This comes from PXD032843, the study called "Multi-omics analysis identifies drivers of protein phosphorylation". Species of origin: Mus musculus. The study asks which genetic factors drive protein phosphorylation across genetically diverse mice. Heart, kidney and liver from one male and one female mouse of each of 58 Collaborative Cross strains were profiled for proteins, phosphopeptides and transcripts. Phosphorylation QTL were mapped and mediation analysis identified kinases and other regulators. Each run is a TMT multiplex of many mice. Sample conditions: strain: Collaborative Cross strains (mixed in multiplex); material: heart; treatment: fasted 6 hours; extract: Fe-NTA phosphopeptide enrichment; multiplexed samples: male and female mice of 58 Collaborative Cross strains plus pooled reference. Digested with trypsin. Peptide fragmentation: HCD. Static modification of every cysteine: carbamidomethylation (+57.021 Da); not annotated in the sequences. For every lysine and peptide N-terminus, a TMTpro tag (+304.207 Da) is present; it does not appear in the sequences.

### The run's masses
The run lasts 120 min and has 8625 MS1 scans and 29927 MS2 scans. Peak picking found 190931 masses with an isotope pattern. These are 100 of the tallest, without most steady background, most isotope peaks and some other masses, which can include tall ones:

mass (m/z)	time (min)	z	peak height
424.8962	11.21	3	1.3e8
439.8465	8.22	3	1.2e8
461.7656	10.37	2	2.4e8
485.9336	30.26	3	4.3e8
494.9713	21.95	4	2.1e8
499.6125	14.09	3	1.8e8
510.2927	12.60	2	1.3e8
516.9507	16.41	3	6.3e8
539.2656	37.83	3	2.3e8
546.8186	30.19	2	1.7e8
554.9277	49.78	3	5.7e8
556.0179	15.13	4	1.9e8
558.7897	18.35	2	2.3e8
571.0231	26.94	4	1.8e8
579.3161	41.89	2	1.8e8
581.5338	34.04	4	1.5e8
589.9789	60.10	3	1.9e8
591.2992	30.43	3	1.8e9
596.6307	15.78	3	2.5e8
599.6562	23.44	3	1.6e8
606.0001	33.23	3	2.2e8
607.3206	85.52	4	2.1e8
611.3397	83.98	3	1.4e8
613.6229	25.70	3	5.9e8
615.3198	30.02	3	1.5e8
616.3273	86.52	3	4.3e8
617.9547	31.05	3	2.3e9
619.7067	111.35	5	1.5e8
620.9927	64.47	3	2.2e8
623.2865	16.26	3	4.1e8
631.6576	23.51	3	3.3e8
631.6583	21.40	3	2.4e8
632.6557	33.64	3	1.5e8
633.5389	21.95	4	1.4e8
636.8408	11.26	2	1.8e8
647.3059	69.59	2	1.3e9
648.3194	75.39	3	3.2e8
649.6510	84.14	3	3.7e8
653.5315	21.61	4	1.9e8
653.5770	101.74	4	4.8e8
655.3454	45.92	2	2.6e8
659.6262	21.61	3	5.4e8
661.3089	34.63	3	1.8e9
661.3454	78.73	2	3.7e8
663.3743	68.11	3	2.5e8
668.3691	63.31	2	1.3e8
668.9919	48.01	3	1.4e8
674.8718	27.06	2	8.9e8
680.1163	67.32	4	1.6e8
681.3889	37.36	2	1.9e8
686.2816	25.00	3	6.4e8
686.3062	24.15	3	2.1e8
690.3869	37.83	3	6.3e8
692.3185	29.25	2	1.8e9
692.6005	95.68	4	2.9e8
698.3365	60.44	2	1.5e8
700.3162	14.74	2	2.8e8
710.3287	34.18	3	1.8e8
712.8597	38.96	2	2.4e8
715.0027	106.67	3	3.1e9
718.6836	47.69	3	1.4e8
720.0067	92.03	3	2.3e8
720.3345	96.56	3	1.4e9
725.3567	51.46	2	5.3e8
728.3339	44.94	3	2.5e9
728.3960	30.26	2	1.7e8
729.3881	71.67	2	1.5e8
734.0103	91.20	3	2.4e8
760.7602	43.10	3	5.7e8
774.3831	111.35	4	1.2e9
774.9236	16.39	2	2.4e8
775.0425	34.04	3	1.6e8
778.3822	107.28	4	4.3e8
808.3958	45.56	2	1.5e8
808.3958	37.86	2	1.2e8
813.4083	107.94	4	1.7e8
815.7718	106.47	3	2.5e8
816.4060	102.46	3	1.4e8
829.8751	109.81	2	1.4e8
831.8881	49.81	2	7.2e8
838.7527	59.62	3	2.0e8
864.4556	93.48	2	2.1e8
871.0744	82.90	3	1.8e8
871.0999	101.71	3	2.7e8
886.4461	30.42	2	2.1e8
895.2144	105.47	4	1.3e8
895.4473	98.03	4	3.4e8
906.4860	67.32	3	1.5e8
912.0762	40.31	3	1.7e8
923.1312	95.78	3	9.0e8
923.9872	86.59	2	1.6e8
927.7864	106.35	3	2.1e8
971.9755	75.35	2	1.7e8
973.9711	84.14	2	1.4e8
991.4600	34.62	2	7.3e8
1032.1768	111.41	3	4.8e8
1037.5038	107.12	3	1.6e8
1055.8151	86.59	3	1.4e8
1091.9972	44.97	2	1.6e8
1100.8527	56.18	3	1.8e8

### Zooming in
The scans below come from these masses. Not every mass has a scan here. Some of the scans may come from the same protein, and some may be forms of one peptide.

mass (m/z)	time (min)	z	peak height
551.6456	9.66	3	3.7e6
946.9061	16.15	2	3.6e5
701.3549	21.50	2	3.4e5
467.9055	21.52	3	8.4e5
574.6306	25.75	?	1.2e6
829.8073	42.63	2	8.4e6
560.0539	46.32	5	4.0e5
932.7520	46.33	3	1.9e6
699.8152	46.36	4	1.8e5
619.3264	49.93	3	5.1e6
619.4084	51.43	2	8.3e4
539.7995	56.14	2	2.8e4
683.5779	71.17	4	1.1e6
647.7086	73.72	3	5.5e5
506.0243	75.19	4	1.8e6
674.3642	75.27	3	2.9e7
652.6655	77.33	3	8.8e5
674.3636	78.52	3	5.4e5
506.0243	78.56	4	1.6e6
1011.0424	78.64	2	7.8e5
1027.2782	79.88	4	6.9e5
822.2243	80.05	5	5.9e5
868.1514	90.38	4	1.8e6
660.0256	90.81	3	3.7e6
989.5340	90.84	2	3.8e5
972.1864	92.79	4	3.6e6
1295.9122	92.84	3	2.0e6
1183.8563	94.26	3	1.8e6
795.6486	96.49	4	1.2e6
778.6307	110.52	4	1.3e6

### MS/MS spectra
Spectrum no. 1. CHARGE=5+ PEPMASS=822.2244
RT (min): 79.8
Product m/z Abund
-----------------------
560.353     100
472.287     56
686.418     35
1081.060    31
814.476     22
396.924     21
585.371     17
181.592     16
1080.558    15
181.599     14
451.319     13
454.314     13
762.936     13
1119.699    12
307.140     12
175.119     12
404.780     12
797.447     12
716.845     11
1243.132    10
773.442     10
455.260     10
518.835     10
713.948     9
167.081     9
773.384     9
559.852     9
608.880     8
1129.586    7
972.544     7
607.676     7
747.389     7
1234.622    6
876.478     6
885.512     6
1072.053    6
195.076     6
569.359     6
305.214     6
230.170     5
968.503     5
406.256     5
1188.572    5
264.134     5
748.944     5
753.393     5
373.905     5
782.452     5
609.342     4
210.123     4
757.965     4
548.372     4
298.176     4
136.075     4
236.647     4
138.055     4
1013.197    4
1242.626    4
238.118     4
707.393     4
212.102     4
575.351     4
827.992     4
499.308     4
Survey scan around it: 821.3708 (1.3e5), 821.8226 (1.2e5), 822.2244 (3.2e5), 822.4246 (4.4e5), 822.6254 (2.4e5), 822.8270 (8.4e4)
Explained peaks: 175.119: y1, 472.287: y4, 236.647: y4++, 585.371: y5, 686.418: y6, 814.476: y7, 885.512: y8, 972.544: y9, 1080.558: y21++, 404.780: b2++, 454.314: b3++, 518.835: b4++, 609.342: b5++, 762.936: b8++, 455.260: y4-NH3, 797.447: y7-NH3, 1072.053: y21-NH3++, 1242.626: y25-H3PO4++, 1119.699: b5-H3PO4, 560.353: b5-H3PO4++, 608.880: b6-H3PO4++, 713.948: b8-H3PO4++, 876.478: b11-H3PO4++, 212.102: GPG internal, 298.176: PLS internal, 305.214: intact tag, 1081.060: y21++ iso1, 1243.132: y25-H3PO4++ iso1
Putative peptide: AKVET(+79.97)PPLSAS(+79.97)PPQQRPPGPGTGDSAQTLPSLR at M+1 (prob. 70%); or AKVET(+79.97)PPLS(+79.97)ASPPQQRPPGPGTGDSAQTLPSLR at M+1 (prob. 15%)
The doubt is over which residue is modified.

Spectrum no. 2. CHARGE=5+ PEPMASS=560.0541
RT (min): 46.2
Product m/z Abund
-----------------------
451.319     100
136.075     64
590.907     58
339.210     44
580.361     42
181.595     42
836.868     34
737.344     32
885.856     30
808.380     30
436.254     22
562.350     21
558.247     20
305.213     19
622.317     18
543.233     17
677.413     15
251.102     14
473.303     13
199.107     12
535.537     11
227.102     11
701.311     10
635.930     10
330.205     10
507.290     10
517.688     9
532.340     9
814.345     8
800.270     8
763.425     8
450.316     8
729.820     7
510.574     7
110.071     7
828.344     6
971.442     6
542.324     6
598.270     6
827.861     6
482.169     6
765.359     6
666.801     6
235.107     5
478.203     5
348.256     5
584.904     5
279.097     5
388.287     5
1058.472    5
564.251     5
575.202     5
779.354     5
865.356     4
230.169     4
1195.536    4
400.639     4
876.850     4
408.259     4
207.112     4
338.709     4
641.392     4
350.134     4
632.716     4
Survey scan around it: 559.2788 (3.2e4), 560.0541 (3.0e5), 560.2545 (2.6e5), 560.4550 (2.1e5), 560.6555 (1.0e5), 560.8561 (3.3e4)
Explained peaks: 451.319: y1, 580.361: y2, 677.413: y3, 339.210: y3++, 436.254: b1, 507.290: b2, 622.317: b3, 737.344: b4, 808.380: b5, 971.442: b6, 1058.472: b7, 1195.536: b8, 598.270: b8++, 666.801: b9++, 828.344: b12++, 885.856: b13++, 590.907: b13+++, 562.350: y2-H2O, 330.205: y3-H2O++, 701.311: b10-H3PO4++, 729.820: b11-H3PO4++, 779.354: b12-H3PO4++, 836.868: b13-H3PO4++, 876.850: b13-H2O++, 408.259: a1, 199.107: PE-CO internal, 207.112: AY-CO internal, 227.102: PE internal, 235.107: AY internal, 251.102: YS internal, 279.097: DY internal, 350.134: DAY internal, 110.071: H immonium, 136.075: Y immonium, 305.213: intact tag
Putative peptide: MADDAYSHHS(+79.97)GVDYADPEK (prob. 99%)

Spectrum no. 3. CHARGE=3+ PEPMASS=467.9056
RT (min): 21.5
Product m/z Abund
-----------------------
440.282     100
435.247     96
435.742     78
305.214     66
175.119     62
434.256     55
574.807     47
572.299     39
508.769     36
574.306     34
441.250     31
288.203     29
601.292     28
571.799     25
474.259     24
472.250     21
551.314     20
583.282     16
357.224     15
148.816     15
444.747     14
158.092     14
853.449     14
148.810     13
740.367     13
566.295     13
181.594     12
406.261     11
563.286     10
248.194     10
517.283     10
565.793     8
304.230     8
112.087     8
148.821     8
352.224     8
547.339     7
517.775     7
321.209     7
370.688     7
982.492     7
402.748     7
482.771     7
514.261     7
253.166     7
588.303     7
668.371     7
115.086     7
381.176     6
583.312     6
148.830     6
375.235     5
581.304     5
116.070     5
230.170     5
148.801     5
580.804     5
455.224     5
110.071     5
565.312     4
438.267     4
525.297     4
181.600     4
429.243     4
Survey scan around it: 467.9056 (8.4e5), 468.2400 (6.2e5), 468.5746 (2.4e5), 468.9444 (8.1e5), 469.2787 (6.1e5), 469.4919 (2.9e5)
Explained peaks: 175.119: y1, 288.203: y2, 434.256: b1, 547.339: b2, 352.224: b3++, 474.259: b5++, 158.092: y1-NH3, 357.224: y3-H3PO4, 472.250: y4-H3PO4, 601.292: y5-H3PO4, 435.742: y7-H3PO4++, 508.769: b6-H3PO4++, 565.312: b7-H3PO4++, 406.261: a1, 435.247: parent-H3PO4+++, 514.261: LRED internal, 112.087: R-NH3 immonium, 305.214: intact tag
Putative peptide: ELREDS(+79.97)IR (prob. 99%)

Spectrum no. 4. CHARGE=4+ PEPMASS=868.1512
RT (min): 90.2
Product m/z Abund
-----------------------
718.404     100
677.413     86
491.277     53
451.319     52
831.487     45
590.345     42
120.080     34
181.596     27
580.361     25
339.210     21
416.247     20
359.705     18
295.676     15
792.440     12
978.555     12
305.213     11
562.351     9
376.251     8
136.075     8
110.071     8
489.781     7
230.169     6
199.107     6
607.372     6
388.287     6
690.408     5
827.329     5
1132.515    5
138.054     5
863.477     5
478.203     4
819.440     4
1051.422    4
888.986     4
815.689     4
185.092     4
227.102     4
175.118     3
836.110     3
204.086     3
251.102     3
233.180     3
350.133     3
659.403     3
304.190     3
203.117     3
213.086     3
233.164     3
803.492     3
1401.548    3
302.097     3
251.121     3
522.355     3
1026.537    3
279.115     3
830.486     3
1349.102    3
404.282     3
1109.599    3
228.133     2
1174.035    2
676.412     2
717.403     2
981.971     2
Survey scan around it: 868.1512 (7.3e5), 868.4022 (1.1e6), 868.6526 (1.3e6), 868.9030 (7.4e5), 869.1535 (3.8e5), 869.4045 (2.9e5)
Explained peaks: 451.319: y1, 580.361: y2, 677.413: y3, 339.210: y3++, 792.440: y4, 863.477: y5, 1026.537: y6, 376.251: b1, 491.277: b2, 590.345: b3, 718.404: b4, 831.487: b5, 978.555: b6, 1109.599: b7, 659.403: y3-H2O, 562.351: a3, 690.408: a4, 803.492: a5, 185.092: DP-CO internal, 199.107: PE-CO internal, 213.086: DP internal, 227.102: PE internal, 228.133: VQ internal, 251.102: YS internal, 251.121: FM-CO internal, 279.115: FM internal, 302.097: ADD internal, 350.133: DAY internal, 110.071: H immonium, 120.080: F immonium, 136.075: Y immonium, 305.213: intact tag
Putative peptide: ADVQLFMADDAYSHHS(+79.97)GVDYADPEK (prob. 45%); or ADVQLFMADDAYS(+79.97)HHSGVDYADPEK (prob. 40%); or ADVQLFMADDAY(+79.97)SHHSGVDYADPEK (prob. 10%)
The doubt is over which residue is modified.

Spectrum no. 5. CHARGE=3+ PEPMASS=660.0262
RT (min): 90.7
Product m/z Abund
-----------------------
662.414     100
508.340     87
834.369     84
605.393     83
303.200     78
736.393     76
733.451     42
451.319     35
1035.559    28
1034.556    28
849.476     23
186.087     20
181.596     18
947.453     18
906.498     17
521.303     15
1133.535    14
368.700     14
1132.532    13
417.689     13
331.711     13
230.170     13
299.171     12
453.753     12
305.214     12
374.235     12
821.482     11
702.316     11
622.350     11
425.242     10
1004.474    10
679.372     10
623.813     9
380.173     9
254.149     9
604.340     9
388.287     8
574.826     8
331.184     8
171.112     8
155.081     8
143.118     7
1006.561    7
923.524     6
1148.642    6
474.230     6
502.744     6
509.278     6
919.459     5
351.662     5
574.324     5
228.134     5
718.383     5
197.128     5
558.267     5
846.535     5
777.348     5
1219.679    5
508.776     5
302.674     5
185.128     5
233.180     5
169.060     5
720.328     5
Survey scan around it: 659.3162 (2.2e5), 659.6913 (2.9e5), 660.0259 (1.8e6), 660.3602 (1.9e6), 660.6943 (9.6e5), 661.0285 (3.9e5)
Explained peaks: 451.319: y1, 508.340: y2, 605.393: y3, 303.200: y3++, 662.414: y4, 331.711: y4++, 733.451: y5, 846.535: y6, 720.328: b3, 777.348: b4, 834.369: b5, 947.453: b6, 1004.474: b7, 1132.532: b8, 521.303: b2-H3PO4, 622.350: b3-H3PO4, 702.316: b3-H2O, 679.372: b4-H3PO4, 736.393: b5-H3PO4, 849.476: b6-H3PO4, 906.498: b7-H3PO4, 1034.556: b8-H3PO4, 919.459: a6, 143.118: GL-CO internal, 155.081: GP internal, 171.112: GL internal, 185.128: LA internal, 186.087: GQ internal, 228.134: GGL internal, 299.171: LGQ internal, 305.214: intact tag, 1035.559: b8-H3PO4 iso1, 1133.535: b8 iso1
Putative peptide: S(+79.97)FTGGLGQLAGPGK (prob. 99%)

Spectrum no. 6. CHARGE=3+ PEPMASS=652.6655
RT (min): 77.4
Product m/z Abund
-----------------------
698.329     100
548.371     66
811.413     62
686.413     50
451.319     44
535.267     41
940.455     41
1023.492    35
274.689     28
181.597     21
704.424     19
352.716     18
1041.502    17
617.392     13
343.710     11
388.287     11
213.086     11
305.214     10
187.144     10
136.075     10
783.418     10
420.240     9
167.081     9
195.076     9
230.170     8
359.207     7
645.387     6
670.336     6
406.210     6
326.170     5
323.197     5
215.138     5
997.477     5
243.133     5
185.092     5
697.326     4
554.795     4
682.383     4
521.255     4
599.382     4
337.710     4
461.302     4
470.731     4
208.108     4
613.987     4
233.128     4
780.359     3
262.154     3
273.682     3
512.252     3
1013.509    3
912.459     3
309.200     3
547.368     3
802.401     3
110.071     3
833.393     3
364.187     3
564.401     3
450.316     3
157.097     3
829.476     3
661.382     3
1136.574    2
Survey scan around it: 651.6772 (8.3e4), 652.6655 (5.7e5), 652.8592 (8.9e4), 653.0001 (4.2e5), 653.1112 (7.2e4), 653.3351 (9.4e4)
Explained peaks: 451.319: y1, 548.371: y2, 274.689: y2++, 802.401: y4, 420.240: b1, 535.267: b2, 698.329: b3, 811.413: b4, 940.455: b5, 1041.502: b6, 617.392: y3-H3PO4, 309.200: y3-H3PO4++, 704.424: y4-H3PO4, 352.716: y4-H3PO4++, 1023.492: b6-H2O, 1136.574: b7-H2O, 670.336: a3, 783.418: a4, 912.459: a5, 1013.509: a6, 187.144: TL-CO internal, 215.138: TL internal, 243.133: LE internal, 136.075: Y immonium, 305.214: intact tag
Putative peptide: DDYLETLSS(+79.97)PK (prob. 98%)

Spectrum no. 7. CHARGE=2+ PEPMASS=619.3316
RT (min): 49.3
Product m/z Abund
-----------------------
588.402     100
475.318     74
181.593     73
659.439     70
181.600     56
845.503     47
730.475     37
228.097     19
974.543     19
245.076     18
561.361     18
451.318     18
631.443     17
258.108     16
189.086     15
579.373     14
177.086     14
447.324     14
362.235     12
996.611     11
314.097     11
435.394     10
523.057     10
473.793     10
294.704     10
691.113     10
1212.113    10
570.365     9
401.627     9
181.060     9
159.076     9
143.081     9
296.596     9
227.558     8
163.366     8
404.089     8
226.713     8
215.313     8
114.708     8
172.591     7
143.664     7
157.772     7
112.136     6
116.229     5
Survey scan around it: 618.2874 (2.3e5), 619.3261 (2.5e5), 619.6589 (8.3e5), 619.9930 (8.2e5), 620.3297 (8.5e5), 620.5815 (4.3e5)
Explained peaks: 177.086: y2, 362.235: b1, 475.318: b2, 588.402: b3, 659.439: b4, 730.475: b5, 845.503: b6, 974.543: b7, 159.076: y2-H2O, 447.324: a2, 631.443: a4, 143.081: AA internal, 189.086: ST internal, 245.076: DE internal, 258.108: AAD internal
Putative peptide: GILAADESTG (prob. 99%)

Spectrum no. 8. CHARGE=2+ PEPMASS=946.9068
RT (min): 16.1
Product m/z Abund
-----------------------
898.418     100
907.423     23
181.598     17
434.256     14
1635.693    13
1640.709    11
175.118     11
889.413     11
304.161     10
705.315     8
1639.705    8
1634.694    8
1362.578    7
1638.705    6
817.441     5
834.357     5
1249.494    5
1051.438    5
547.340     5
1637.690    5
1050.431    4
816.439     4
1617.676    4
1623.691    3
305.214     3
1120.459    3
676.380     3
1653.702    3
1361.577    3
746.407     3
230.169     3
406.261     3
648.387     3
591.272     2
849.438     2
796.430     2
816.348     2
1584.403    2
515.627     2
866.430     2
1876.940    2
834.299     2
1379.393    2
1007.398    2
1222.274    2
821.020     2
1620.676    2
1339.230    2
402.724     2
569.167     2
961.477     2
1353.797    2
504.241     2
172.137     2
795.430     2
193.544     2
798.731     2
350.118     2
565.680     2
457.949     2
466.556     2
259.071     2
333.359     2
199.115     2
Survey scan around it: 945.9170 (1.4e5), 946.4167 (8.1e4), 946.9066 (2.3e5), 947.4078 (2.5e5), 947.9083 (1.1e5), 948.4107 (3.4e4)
Explained peaks: 175.118: y1, 304.161: y2, 504.241: y4, 591.272: y5, 705.315: y7, 834.357: y8, 1050.431: y10, 434.256: b1, 547.340: b2, 676.380: b3, 816.348: y8-H2O, 1361.577: y13-H3PO4, 961.477: b6-H3PO4, 406.261: a1, 648.387: a3, 305.214: intact tag, 1051.438: y10 iso1
Putative peptide: ELES(+79.97)SEEGGSAEER (prob. 98%)

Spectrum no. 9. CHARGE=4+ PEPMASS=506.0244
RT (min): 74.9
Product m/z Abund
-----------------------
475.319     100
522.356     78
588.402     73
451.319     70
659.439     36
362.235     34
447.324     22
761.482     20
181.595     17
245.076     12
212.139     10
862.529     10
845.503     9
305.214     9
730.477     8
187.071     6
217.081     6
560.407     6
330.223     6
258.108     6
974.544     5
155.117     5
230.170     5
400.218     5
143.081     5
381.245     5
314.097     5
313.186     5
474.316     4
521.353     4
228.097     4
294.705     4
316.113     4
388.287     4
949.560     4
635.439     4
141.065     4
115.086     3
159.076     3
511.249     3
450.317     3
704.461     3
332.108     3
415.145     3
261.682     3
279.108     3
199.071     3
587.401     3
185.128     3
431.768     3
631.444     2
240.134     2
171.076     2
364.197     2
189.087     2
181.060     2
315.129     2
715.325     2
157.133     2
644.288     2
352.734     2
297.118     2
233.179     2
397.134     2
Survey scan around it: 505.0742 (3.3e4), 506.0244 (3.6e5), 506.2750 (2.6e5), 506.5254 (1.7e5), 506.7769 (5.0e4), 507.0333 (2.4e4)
Against scan 7, the neutral mass is about 783.42 Da heavier. Recurring here: that scan's b1, b2, b3, b4, b5, b6 and b7.
Explained peaks: 451.319: y1, 522.356: y2, 261.682: y2++, 635.439: y3, 362.235: b1, 475.319: b2, 588.402: b3, 659.439: b4, 730.477: b5, 845.503: b6, 974.544: b7, 704.461: y4-H3PO4, 352.734: y4-H3PO4++, 761.482: y5-H3PO4, 381.245: y5-H3PO4++, 862.529: y6-H3PO4, 431.768: y6-H3PO4++, 949.560: y7-H3PO4, 447.324: a2, 560.407: a3, 631.444: a4, 115.086: AA-CO internal, 141.065: TG-H2O internal, 143.081: AA internal, 157.133: LA-CO internal, 159.076: TG internal, 171.076: ST-H2O internal, 185.128: LA internal, 187.071: AD internal, 189.087: ST internal, 199.071: ES-H2O internal, 217.081: ES internal, 245.076: DE internal, 258.108: AAD internal, 314.097: DES-H2O internal, 316.113: ADE internal, 332.108: DES internal, 305.214: intact tag
Putative peptide: GILAADESTGS(+79.97)IAK (prob. 99%)

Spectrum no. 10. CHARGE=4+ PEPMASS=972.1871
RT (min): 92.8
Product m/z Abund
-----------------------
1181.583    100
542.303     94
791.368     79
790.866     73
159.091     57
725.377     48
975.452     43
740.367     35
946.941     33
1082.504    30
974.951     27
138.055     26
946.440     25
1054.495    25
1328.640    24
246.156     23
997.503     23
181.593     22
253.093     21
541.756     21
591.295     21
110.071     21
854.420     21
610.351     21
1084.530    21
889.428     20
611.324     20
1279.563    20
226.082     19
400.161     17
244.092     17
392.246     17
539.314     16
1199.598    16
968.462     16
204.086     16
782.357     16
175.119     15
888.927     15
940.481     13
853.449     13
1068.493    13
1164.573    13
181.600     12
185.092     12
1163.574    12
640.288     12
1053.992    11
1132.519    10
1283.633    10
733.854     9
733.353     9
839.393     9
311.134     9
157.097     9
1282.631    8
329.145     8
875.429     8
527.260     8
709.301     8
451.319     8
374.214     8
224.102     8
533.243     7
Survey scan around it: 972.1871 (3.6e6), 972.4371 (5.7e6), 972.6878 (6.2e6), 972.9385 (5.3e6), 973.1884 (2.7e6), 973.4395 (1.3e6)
Explained peaks: 175.119: y1, 246.156: y2, 374.214: y3, 542.303: y5, 709.301: y6, 1279.563: y12, 640.288: y12++, 392.246: b1, 539.314: b2, 610.351: b3, 725.377: b4, 854.420: b5, 968.462: b6, 1082.504: b7, 1181.583: b8, 1328.640: b9, 733.353: b10++, 790.866: b11++, 839.393: b12++, 888.927: b13++, 946.440: b14++, 974.951: b15++, 611.324: y6-H3PO4, 740.367: y7-H3PO4, 853.449: y8-H3PO4, 940.481: y9-H3PO4, 997.503: y10-H3PO4, 1084.530: y11-H3PO4, 591.295: y12-H3PO4++, 1282.631: y13-H3PO4, 782.357: b11-NH3++, 157.097: PS-CO internal, 185.092: PS internal, 226.082: EN-H2O internal, 244.092: EN internal, 253.093: HD internal, 329.145: PSGS internal, 400.161: FHD internal, 110.071: H immonium, 159.091: W immonium, 733.854: b10++ iso1, 791.368: b11++ iso1, 889.428: b13++ iso1, 946.941: b14++ iso1, 975.452: b15++ iso1, 1283.633: y13-H3PO4 iso1
Putative peptide: SFADENNVFHDPVDGWQNETPSGSLES(+79.97)PAQAR (prob. 99%)

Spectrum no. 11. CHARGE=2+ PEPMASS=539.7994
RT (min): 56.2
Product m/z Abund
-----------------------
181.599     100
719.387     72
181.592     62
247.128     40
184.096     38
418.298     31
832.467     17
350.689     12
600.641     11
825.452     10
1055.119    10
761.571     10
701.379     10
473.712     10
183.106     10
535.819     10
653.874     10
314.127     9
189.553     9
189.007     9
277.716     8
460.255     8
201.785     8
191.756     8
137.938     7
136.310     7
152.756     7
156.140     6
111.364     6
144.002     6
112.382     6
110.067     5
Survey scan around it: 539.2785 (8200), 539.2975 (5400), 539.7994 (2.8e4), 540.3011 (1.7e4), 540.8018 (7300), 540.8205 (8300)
Explained peaks: nothing assigned
Putative peptide: no reliable match

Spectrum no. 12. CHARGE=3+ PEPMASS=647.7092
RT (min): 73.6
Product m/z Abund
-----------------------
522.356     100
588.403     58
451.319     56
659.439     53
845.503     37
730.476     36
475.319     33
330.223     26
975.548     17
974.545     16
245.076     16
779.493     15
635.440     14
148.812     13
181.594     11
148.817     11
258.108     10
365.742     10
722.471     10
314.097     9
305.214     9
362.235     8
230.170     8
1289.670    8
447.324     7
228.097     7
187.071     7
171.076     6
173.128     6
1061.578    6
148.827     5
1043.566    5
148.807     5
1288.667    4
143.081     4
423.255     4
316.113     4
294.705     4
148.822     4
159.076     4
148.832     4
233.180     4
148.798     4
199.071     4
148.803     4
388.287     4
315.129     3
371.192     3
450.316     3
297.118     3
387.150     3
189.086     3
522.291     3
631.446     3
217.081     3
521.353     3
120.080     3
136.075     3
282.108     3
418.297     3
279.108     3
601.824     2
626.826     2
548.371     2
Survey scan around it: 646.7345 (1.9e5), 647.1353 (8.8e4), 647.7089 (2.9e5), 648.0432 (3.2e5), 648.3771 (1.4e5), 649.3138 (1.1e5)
Against scan 9, this peptide measures about 79.96 Da lighter. Recurring here: scan 9's b3, b4, b5, b6, b7, y1, y2 and y3.
Explained peaks: 451.319: y1, 522.356: y2, 635.440: y3, 722.471: y4, 779.493: y5, 362.235: b1, 475.319: b2, 588.403: b3, 659.439: b4, 730.476: b5, 845.503: b6, 974.545: b7, 1061.578: b8, 1043.566: b8-H2O, 1288.667: b11-H2O, 447.324: a2, 631.446: a4, 143.081: AA internal, 159.076: TG internal, 171.076: ST-H2O internal, 187.071: AD internal, 189.086: ST internal, 199.071: ES-H2O internal, 217.081: ES internal, 245.076: DE internal, 258.108: AAD internal, 316.113: ADE internal, 371.192: LAAD internal, 387.150: AADE internal, 305.214: intact tag, 975.548: b7 iso1
Putative peptide: GILAADESTGSIAK (prob. 99%)

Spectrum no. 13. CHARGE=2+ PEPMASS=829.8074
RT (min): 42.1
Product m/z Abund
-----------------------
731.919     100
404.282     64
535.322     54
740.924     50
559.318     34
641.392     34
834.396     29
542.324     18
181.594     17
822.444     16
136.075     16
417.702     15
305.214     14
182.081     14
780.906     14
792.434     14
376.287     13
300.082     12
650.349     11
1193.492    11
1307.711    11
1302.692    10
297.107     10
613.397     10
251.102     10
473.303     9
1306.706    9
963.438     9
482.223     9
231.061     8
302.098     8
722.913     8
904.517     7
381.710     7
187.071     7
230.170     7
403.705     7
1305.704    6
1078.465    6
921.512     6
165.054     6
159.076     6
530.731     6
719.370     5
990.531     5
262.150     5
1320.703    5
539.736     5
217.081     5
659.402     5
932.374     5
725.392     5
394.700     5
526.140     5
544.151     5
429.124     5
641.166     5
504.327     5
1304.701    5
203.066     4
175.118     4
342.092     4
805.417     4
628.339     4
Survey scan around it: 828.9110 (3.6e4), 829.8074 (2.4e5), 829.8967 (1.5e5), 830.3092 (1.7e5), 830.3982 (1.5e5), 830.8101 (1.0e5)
Explained peaks: 182.081: y1, 297.107: y2, 404.282: b1, 535.322: b2, 650.349: b3, 932.374: b5, 719.370: b4-H3PO4, 834.396: b5-H3PO4, 963.438: b6-H3PO4, 1078.465: b7-H3PO4, 1193.492: b8-H3PO4, 376.287: a1, 302.098: DDA internal, 136.075: Y immonium, 305.214: intact tag
Putative peptide: VMDS(+79.97)DEDDADY (prob. 99%)

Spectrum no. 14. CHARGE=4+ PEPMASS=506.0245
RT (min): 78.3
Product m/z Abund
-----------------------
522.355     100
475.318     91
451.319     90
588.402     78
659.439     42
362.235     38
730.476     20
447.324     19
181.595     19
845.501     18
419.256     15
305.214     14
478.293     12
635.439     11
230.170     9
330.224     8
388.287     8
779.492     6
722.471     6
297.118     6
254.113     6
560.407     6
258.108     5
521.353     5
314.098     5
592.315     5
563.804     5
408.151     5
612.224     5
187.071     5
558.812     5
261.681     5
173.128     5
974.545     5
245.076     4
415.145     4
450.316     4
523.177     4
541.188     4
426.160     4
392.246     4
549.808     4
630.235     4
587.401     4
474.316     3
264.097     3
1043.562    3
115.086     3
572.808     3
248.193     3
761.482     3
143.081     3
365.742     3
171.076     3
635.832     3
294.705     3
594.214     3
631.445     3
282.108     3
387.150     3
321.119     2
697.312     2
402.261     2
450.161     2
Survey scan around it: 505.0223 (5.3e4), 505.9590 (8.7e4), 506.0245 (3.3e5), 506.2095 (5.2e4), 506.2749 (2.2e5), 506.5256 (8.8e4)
Same precursor as scan 9, but 3 min later. A modification may sit on another residue here, which would move the fragments between the two sites. Recurring here: scan 9's b4, b5, b6, b7, y1, y2, y2++ and y3.
Explained peaks: 451.319: y1, 522.355: y2, 261.681: y2++, 635.439: y3, 722.471: y4, 779.492: y5, 362.235: b1, 475.318: b2, 588.402: b3, 659.439: b4, 730.476: b5, 845.501: b6, 974.545: b7, 761.482: y5-H2O, 1043.562: b8-H3PO4, 447.324: a2, 560.407: a3, 631.445: a4, 115.086: AA-CO internal, 143.081: AA internal, 187.071: AD internal, 245.076: DE internal, 258.108: AAD internal, 387.150: AADE internal, 305.214: intact tag
Putative peptide: GILAADES(+79.97)TGSIAK (prob. 90%); or GILAADEST(+79.97)GSIAK (prob. 10%)
The doubt is over which residue is modified.

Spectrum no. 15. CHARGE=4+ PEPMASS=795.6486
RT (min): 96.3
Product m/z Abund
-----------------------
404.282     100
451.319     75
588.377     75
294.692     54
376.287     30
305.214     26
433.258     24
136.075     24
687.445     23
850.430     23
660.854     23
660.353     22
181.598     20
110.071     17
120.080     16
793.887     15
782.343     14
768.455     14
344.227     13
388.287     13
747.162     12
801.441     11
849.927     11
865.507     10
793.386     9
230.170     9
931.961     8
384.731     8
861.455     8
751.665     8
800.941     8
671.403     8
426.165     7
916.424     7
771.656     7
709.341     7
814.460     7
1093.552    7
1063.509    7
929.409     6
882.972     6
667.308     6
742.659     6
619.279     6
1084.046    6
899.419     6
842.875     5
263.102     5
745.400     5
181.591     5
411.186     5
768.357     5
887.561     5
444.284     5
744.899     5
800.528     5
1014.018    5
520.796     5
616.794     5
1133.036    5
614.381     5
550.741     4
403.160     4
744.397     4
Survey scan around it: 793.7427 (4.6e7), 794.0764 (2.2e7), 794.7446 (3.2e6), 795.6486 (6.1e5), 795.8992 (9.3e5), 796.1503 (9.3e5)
Explained peaks: 451.319: y1, 588.377: y2, 294.692: y2++, 687.445: y3, 344.227: y3++, 800.528: y4, 887.561: y5, 444.284: y5++, 404.282: b1, 814.460: b5, 709.341: b10-H3PO4++, 793.386: b12-H3PO4++, 849.927: b13-H3PO4++, 376.287: a1, 263.102: FD internal, 411.186: PPTD internal, 426.165: YFD internal, 110.071: H immonium, 120.080: F immonium, 136.075: Y immonium, 305.214: intact tag, 793.887: b12-H3PO4++ iso1
Putative peptide: VPPTDS(+79.97)RPNS(+79.97)PALYFDASLVHK (prob. 85%)

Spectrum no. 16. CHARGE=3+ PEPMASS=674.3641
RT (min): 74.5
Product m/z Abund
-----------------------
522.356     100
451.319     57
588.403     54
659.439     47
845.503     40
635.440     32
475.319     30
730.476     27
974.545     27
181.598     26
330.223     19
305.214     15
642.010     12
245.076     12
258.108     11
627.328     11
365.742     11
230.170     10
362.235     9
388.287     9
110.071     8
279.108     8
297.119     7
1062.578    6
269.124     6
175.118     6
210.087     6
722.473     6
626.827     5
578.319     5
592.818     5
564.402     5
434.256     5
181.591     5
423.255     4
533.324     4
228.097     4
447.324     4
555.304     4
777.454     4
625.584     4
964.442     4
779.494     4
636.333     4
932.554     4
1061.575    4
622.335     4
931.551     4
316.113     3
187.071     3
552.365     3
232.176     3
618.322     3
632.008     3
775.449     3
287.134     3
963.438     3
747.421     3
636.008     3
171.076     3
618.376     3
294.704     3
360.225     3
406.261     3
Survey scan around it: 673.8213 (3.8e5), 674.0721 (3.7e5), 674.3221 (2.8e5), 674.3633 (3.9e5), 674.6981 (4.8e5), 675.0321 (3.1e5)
Same neutral mass as scan 14, at another charge, but 4 min earlier. A modification may sit on another residue here, which would move the fragments between the two sites. The peaks in common include scan 14's b5, b6, b7, y1, y2, y3, y4 and y5.
Explained peaks: 451.319: y1, 522.356: y2, 635.440: y3, 722.473: y4, 779.494: y5, 362.235: b1, 475.319: b2, 588.403: b3, 659.439: b4, 730.476: b5, 845.503: b6, 974.545: b7, 1061.575: b8, 447.324: a2, 187.071: AD internal, 245.076: DE internal, 258.108: AAD internal, 316.113: ADE internal, 305.214: intact tag
Putative peptide: GILAADEST(+79.97)GSIAK (prob. 80%); or GILAADES(+79.97)TGSIAK (prob. 15%)
The doubt is over which residue is modified.

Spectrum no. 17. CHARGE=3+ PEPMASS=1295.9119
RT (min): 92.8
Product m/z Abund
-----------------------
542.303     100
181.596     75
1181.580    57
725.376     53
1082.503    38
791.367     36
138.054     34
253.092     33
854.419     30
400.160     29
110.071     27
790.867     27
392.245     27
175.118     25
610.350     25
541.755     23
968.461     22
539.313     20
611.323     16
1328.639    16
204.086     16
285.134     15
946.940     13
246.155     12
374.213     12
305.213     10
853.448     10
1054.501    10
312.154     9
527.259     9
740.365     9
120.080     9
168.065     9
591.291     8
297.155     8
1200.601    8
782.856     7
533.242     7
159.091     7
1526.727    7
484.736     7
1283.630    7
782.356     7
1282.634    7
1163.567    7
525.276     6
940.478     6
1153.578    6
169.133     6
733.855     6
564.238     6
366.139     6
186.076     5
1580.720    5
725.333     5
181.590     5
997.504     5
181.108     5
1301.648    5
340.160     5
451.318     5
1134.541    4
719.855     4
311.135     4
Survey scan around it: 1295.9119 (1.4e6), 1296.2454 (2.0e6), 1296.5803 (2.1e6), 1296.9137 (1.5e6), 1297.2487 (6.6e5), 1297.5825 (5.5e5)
The same neutral mass as scan 10, in a different charge state and at about the same time. Shared peaks include scan 10's b7, b8, b9, b11++, y1, y2, y3 and y5.
Explained peaks: 175.118: y1, 246.155: y2, 374.213: y3, 542.303: y5, 392.245: b1, 539.313: b2, 610.350: b3, 725.376: b4, 854.419: b5, 968.461: b6, 1082.503: b7, 1181.580: b8, 1328.639: b9, 1580.720: b11, 790.867: b11++, 525.276: y5-NH3, 611.323: y6-H3PO4, 740.365: y7-H3PO4, 853.448: y8-H3PO4, 940.478: y9-H3PO4, 997.504: y10-H3PO4, 591.291: y12-H3PO4++, 1282.634: y13-H3PO4, 1163.567: b8-H2O, 782.356: b11-NH3++, 1153.578: a8, 253.092: HD internal, 285.134: FH internal, 297.155: PAQ internal, 312.154: DPV internal, 400.160: FHD internal, 110.071: H immonium, 120.080: F immonium, 159.091: W immonium, 305.213: intact tag, 782.856: b11-NH3++ iso1, 791.367: b11++ iso1, 1283.630: y13-H3PO4 iso1
Putative peptide: SFADENNVFHDPVDGWQNETPSGSLES(+79.97)PAQAR (prob. 99%)

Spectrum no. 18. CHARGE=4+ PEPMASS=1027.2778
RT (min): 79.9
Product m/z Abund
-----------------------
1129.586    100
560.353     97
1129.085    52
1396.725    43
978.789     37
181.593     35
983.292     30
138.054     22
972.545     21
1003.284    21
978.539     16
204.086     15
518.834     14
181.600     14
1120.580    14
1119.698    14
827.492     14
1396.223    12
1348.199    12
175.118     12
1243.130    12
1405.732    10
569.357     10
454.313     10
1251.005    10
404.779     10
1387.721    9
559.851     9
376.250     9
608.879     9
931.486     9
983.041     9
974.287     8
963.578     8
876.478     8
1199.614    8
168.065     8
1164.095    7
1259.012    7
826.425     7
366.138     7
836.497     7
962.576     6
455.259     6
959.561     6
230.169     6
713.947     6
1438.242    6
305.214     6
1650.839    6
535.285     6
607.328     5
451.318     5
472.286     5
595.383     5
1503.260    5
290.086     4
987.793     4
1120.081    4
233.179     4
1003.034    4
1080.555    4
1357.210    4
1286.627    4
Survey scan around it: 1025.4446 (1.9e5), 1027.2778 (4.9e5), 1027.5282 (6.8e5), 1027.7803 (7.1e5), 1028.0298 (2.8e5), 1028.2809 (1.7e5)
Explained peaks: 175.118: y1, 472.286: y4, 972.545: y9, 1650.839: y17, 1080.555: y21++, 1129.085: y22++, 376.250: b1, 404.779: b2++, 454.313: b3++, 518.834: b4++, 455.259: y4-NH3, 535.285: y10-H2O++, 1120.081: y22-H2O++, 1120.580: y22-NH3++, 1396.223: y28-H3PO4++, 1119.698: b5-H3PO4, 560.353: b5-H3PO4++, 608.879: b6-H3PO4++, 713.947: b8-H3PO4++, 876.478: b11-H3PO4++, 607.328: PPQQR internal, 305.214: intact tag, 1129.586: y22++ iso1
Putative peptide: AKVET(+79.97)PPLSAS(+79.97)PPQQRPPGPGTGDSAQTLPSLR (prob. 75%); or AKVET(+79.97)PPLS(+79.97)ASPPQQRPPGPGTGDSAQTLPSLR (prob. 15%)
The doubt is over which residue is modified.

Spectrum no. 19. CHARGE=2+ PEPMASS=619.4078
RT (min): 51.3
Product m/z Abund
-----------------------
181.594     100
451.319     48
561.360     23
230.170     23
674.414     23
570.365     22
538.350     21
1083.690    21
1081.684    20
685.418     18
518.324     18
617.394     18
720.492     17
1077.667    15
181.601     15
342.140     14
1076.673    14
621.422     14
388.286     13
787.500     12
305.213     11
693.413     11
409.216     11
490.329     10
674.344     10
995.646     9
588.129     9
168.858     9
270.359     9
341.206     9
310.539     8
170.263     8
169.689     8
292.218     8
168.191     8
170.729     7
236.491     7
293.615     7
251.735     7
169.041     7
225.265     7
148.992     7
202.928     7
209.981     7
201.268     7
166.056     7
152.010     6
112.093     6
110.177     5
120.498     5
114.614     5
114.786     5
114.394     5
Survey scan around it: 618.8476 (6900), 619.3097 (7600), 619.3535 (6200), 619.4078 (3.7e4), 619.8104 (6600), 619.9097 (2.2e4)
Explained peaks: 451.319: y1, 621.422: y3, 720.492: y4, 518.324: b3, 617.394: b4, 674.414: b5, 787.500: b6, 490.329: a3, 305.213: intact tag
Putative peptide: GGVVGIK (prob. 50%)

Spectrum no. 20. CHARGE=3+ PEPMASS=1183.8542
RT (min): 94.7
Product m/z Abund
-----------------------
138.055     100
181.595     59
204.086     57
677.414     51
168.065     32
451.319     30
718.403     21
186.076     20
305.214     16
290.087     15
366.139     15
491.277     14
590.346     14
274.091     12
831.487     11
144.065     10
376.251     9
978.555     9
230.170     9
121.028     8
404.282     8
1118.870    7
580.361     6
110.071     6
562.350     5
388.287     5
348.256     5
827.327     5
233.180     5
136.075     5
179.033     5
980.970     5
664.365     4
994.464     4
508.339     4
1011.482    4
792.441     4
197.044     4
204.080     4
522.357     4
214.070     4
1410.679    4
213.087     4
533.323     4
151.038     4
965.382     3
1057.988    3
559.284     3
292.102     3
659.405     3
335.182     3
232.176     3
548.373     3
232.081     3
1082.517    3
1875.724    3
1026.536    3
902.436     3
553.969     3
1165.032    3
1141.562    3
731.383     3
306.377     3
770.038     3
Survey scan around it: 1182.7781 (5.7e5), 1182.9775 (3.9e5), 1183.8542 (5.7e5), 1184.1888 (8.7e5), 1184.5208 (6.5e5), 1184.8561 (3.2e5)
Against scan 2, this peptide measures about 753.31 Da heavier. Shared peaks include scan 2's y1, y2 and y3.
Explained peaks: 451.319: y1, 580.361: y2, 677.414: y3, 792.441: y4, 1026.536: y6, 1141.562: y7, 376.251: b1, 491.277: b2, 590.346: b3, 718.403: b4, 831.487: b5, 978.555: b6, 1410.679: b10, 659.405: y3-H2O, 994.464: b15-H3PO4++, 348.256: a1, 562.350: a3, 110.071: H immonium, 136.075: Y immonium, 305.214: intact tag
Putative peptide: ADVQLFMADDAYS(+79.97)HHS(+79.97)GVDYADPEK (prob. 85%); or ADVQLFMADDAY(+79.97)SHHS(+79.97)GVDYADPEK (prob. 5%)
The doubt is over which residue is modified.

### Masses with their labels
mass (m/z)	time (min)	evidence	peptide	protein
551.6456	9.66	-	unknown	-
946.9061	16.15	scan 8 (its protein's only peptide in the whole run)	ELES(+79.97)SEEGGSAEER	Protein Njmu-R1 (Q9CYI0) (rests on one peptide)
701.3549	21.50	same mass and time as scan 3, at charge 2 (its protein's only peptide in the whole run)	ELREDS(+79.97)IR	Npr3 (rests on one peptide)
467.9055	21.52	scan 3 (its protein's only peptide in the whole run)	ELREDS(+79.97)IR	Npr3 (rests on one peptide)
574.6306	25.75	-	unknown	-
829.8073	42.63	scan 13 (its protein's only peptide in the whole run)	VMDS(+79.97)DEDDADY	Pdcd5 (rests on one peptide)
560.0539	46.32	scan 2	MADDAYSHHS(+79.97)GVDYADPEK	Cav2
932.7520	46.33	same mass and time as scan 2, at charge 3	MADDAYSHHS(+79.97)GVDYADPEK	Cav2
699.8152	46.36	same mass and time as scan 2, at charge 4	MADDAYSHHS(+79.97)GVDYADPEK	Cav2
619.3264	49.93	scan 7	GILAADESTG	Aldoa
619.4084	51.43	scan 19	GGVVGIK (uncertain)	Aldoa, if the peptide is right
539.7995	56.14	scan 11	unknown	-
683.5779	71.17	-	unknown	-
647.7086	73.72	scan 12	GILAADESTGSIAK	Aldoa
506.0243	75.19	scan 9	GILAADESTGS(+79.97)IAK	Aldoa
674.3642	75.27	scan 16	GILAADEST(+79.97)GSIAK (site uncertain)	Aldoa
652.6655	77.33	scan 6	DDYLETLSS(+79.97)PK	Sgip1
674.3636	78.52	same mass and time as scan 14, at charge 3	GILAADES(+79.97)TGSIAK (site uncertain)	Aldoa
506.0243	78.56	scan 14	GILAADES(+79.97)TGSIAK (site uncertain)	Aldoa
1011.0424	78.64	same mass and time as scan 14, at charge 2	GILAADES(+79.97)TGSIAK (site uncertain)	Aldoa
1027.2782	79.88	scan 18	AKVET(+79.97)PPLSAS(+79.97)PPQQRPPGPGTGDSAQTLPSLR (site uncertain)	Tsc22d4
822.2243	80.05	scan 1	AKVET(+79.97)PPLSAS(+79.97)PPQQRPPGPGTGDSAQTLPSLR at M+1 (site uncertain)	Tsc22d4
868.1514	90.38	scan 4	ADVQLFMADDAYSHHS(+79.97)GVDYADPEK (site uncertain)	Cav2
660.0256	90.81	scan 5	S(+79.97)FTGGLGQLAGPGK	Tsc22d4
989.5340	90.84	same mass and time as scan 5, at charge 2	S(+79.97)FTGGLGQLAGPGK	Tsc22d4
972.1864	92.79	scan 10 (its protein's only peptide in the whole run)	SFADENNVFHDPVDGWQNETPSGSLES(+79.97)PAQAR	Ank3 (rests on one peptide)
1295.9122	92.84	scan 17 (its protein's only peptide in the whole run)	SFADENNVFHDPVDGWQNETPSGSLES(+79.97)PAQAR	Ank3 (rests on one peptide)
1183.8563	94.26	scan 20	ADVQLFMADDAYS(+79.97)HHS(+79.97)GVDYADPEK (site uncertain)	Cav2
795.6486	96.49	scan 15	VPPTDS(+79.97)RPNS(+79.97)PALYFDASLVHK	Tsc22d4
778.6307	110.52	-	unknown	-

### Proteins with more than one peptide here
- Scans 1, 5, 15 and 18: 3 peptides of TSC22 domain family protein 4 (Tsc22d4, Q9EQN3). These scans cover residues 165-211 and 249-270 of its 387 residues.
- Scans 2, 4 and 20: 2 peptides of Caveolin-2 (Cav2, Q9WVC3). These scans cover residues 8-32 of its 162 residues.
- Scans 7, 9, 12, 14 and 16: 2 peptides of Fructose-bisphosphate aldolase A (Aldoa, P05064). These scans cover residues 29-42 of its 364 residues. Scan 19 may belong here too.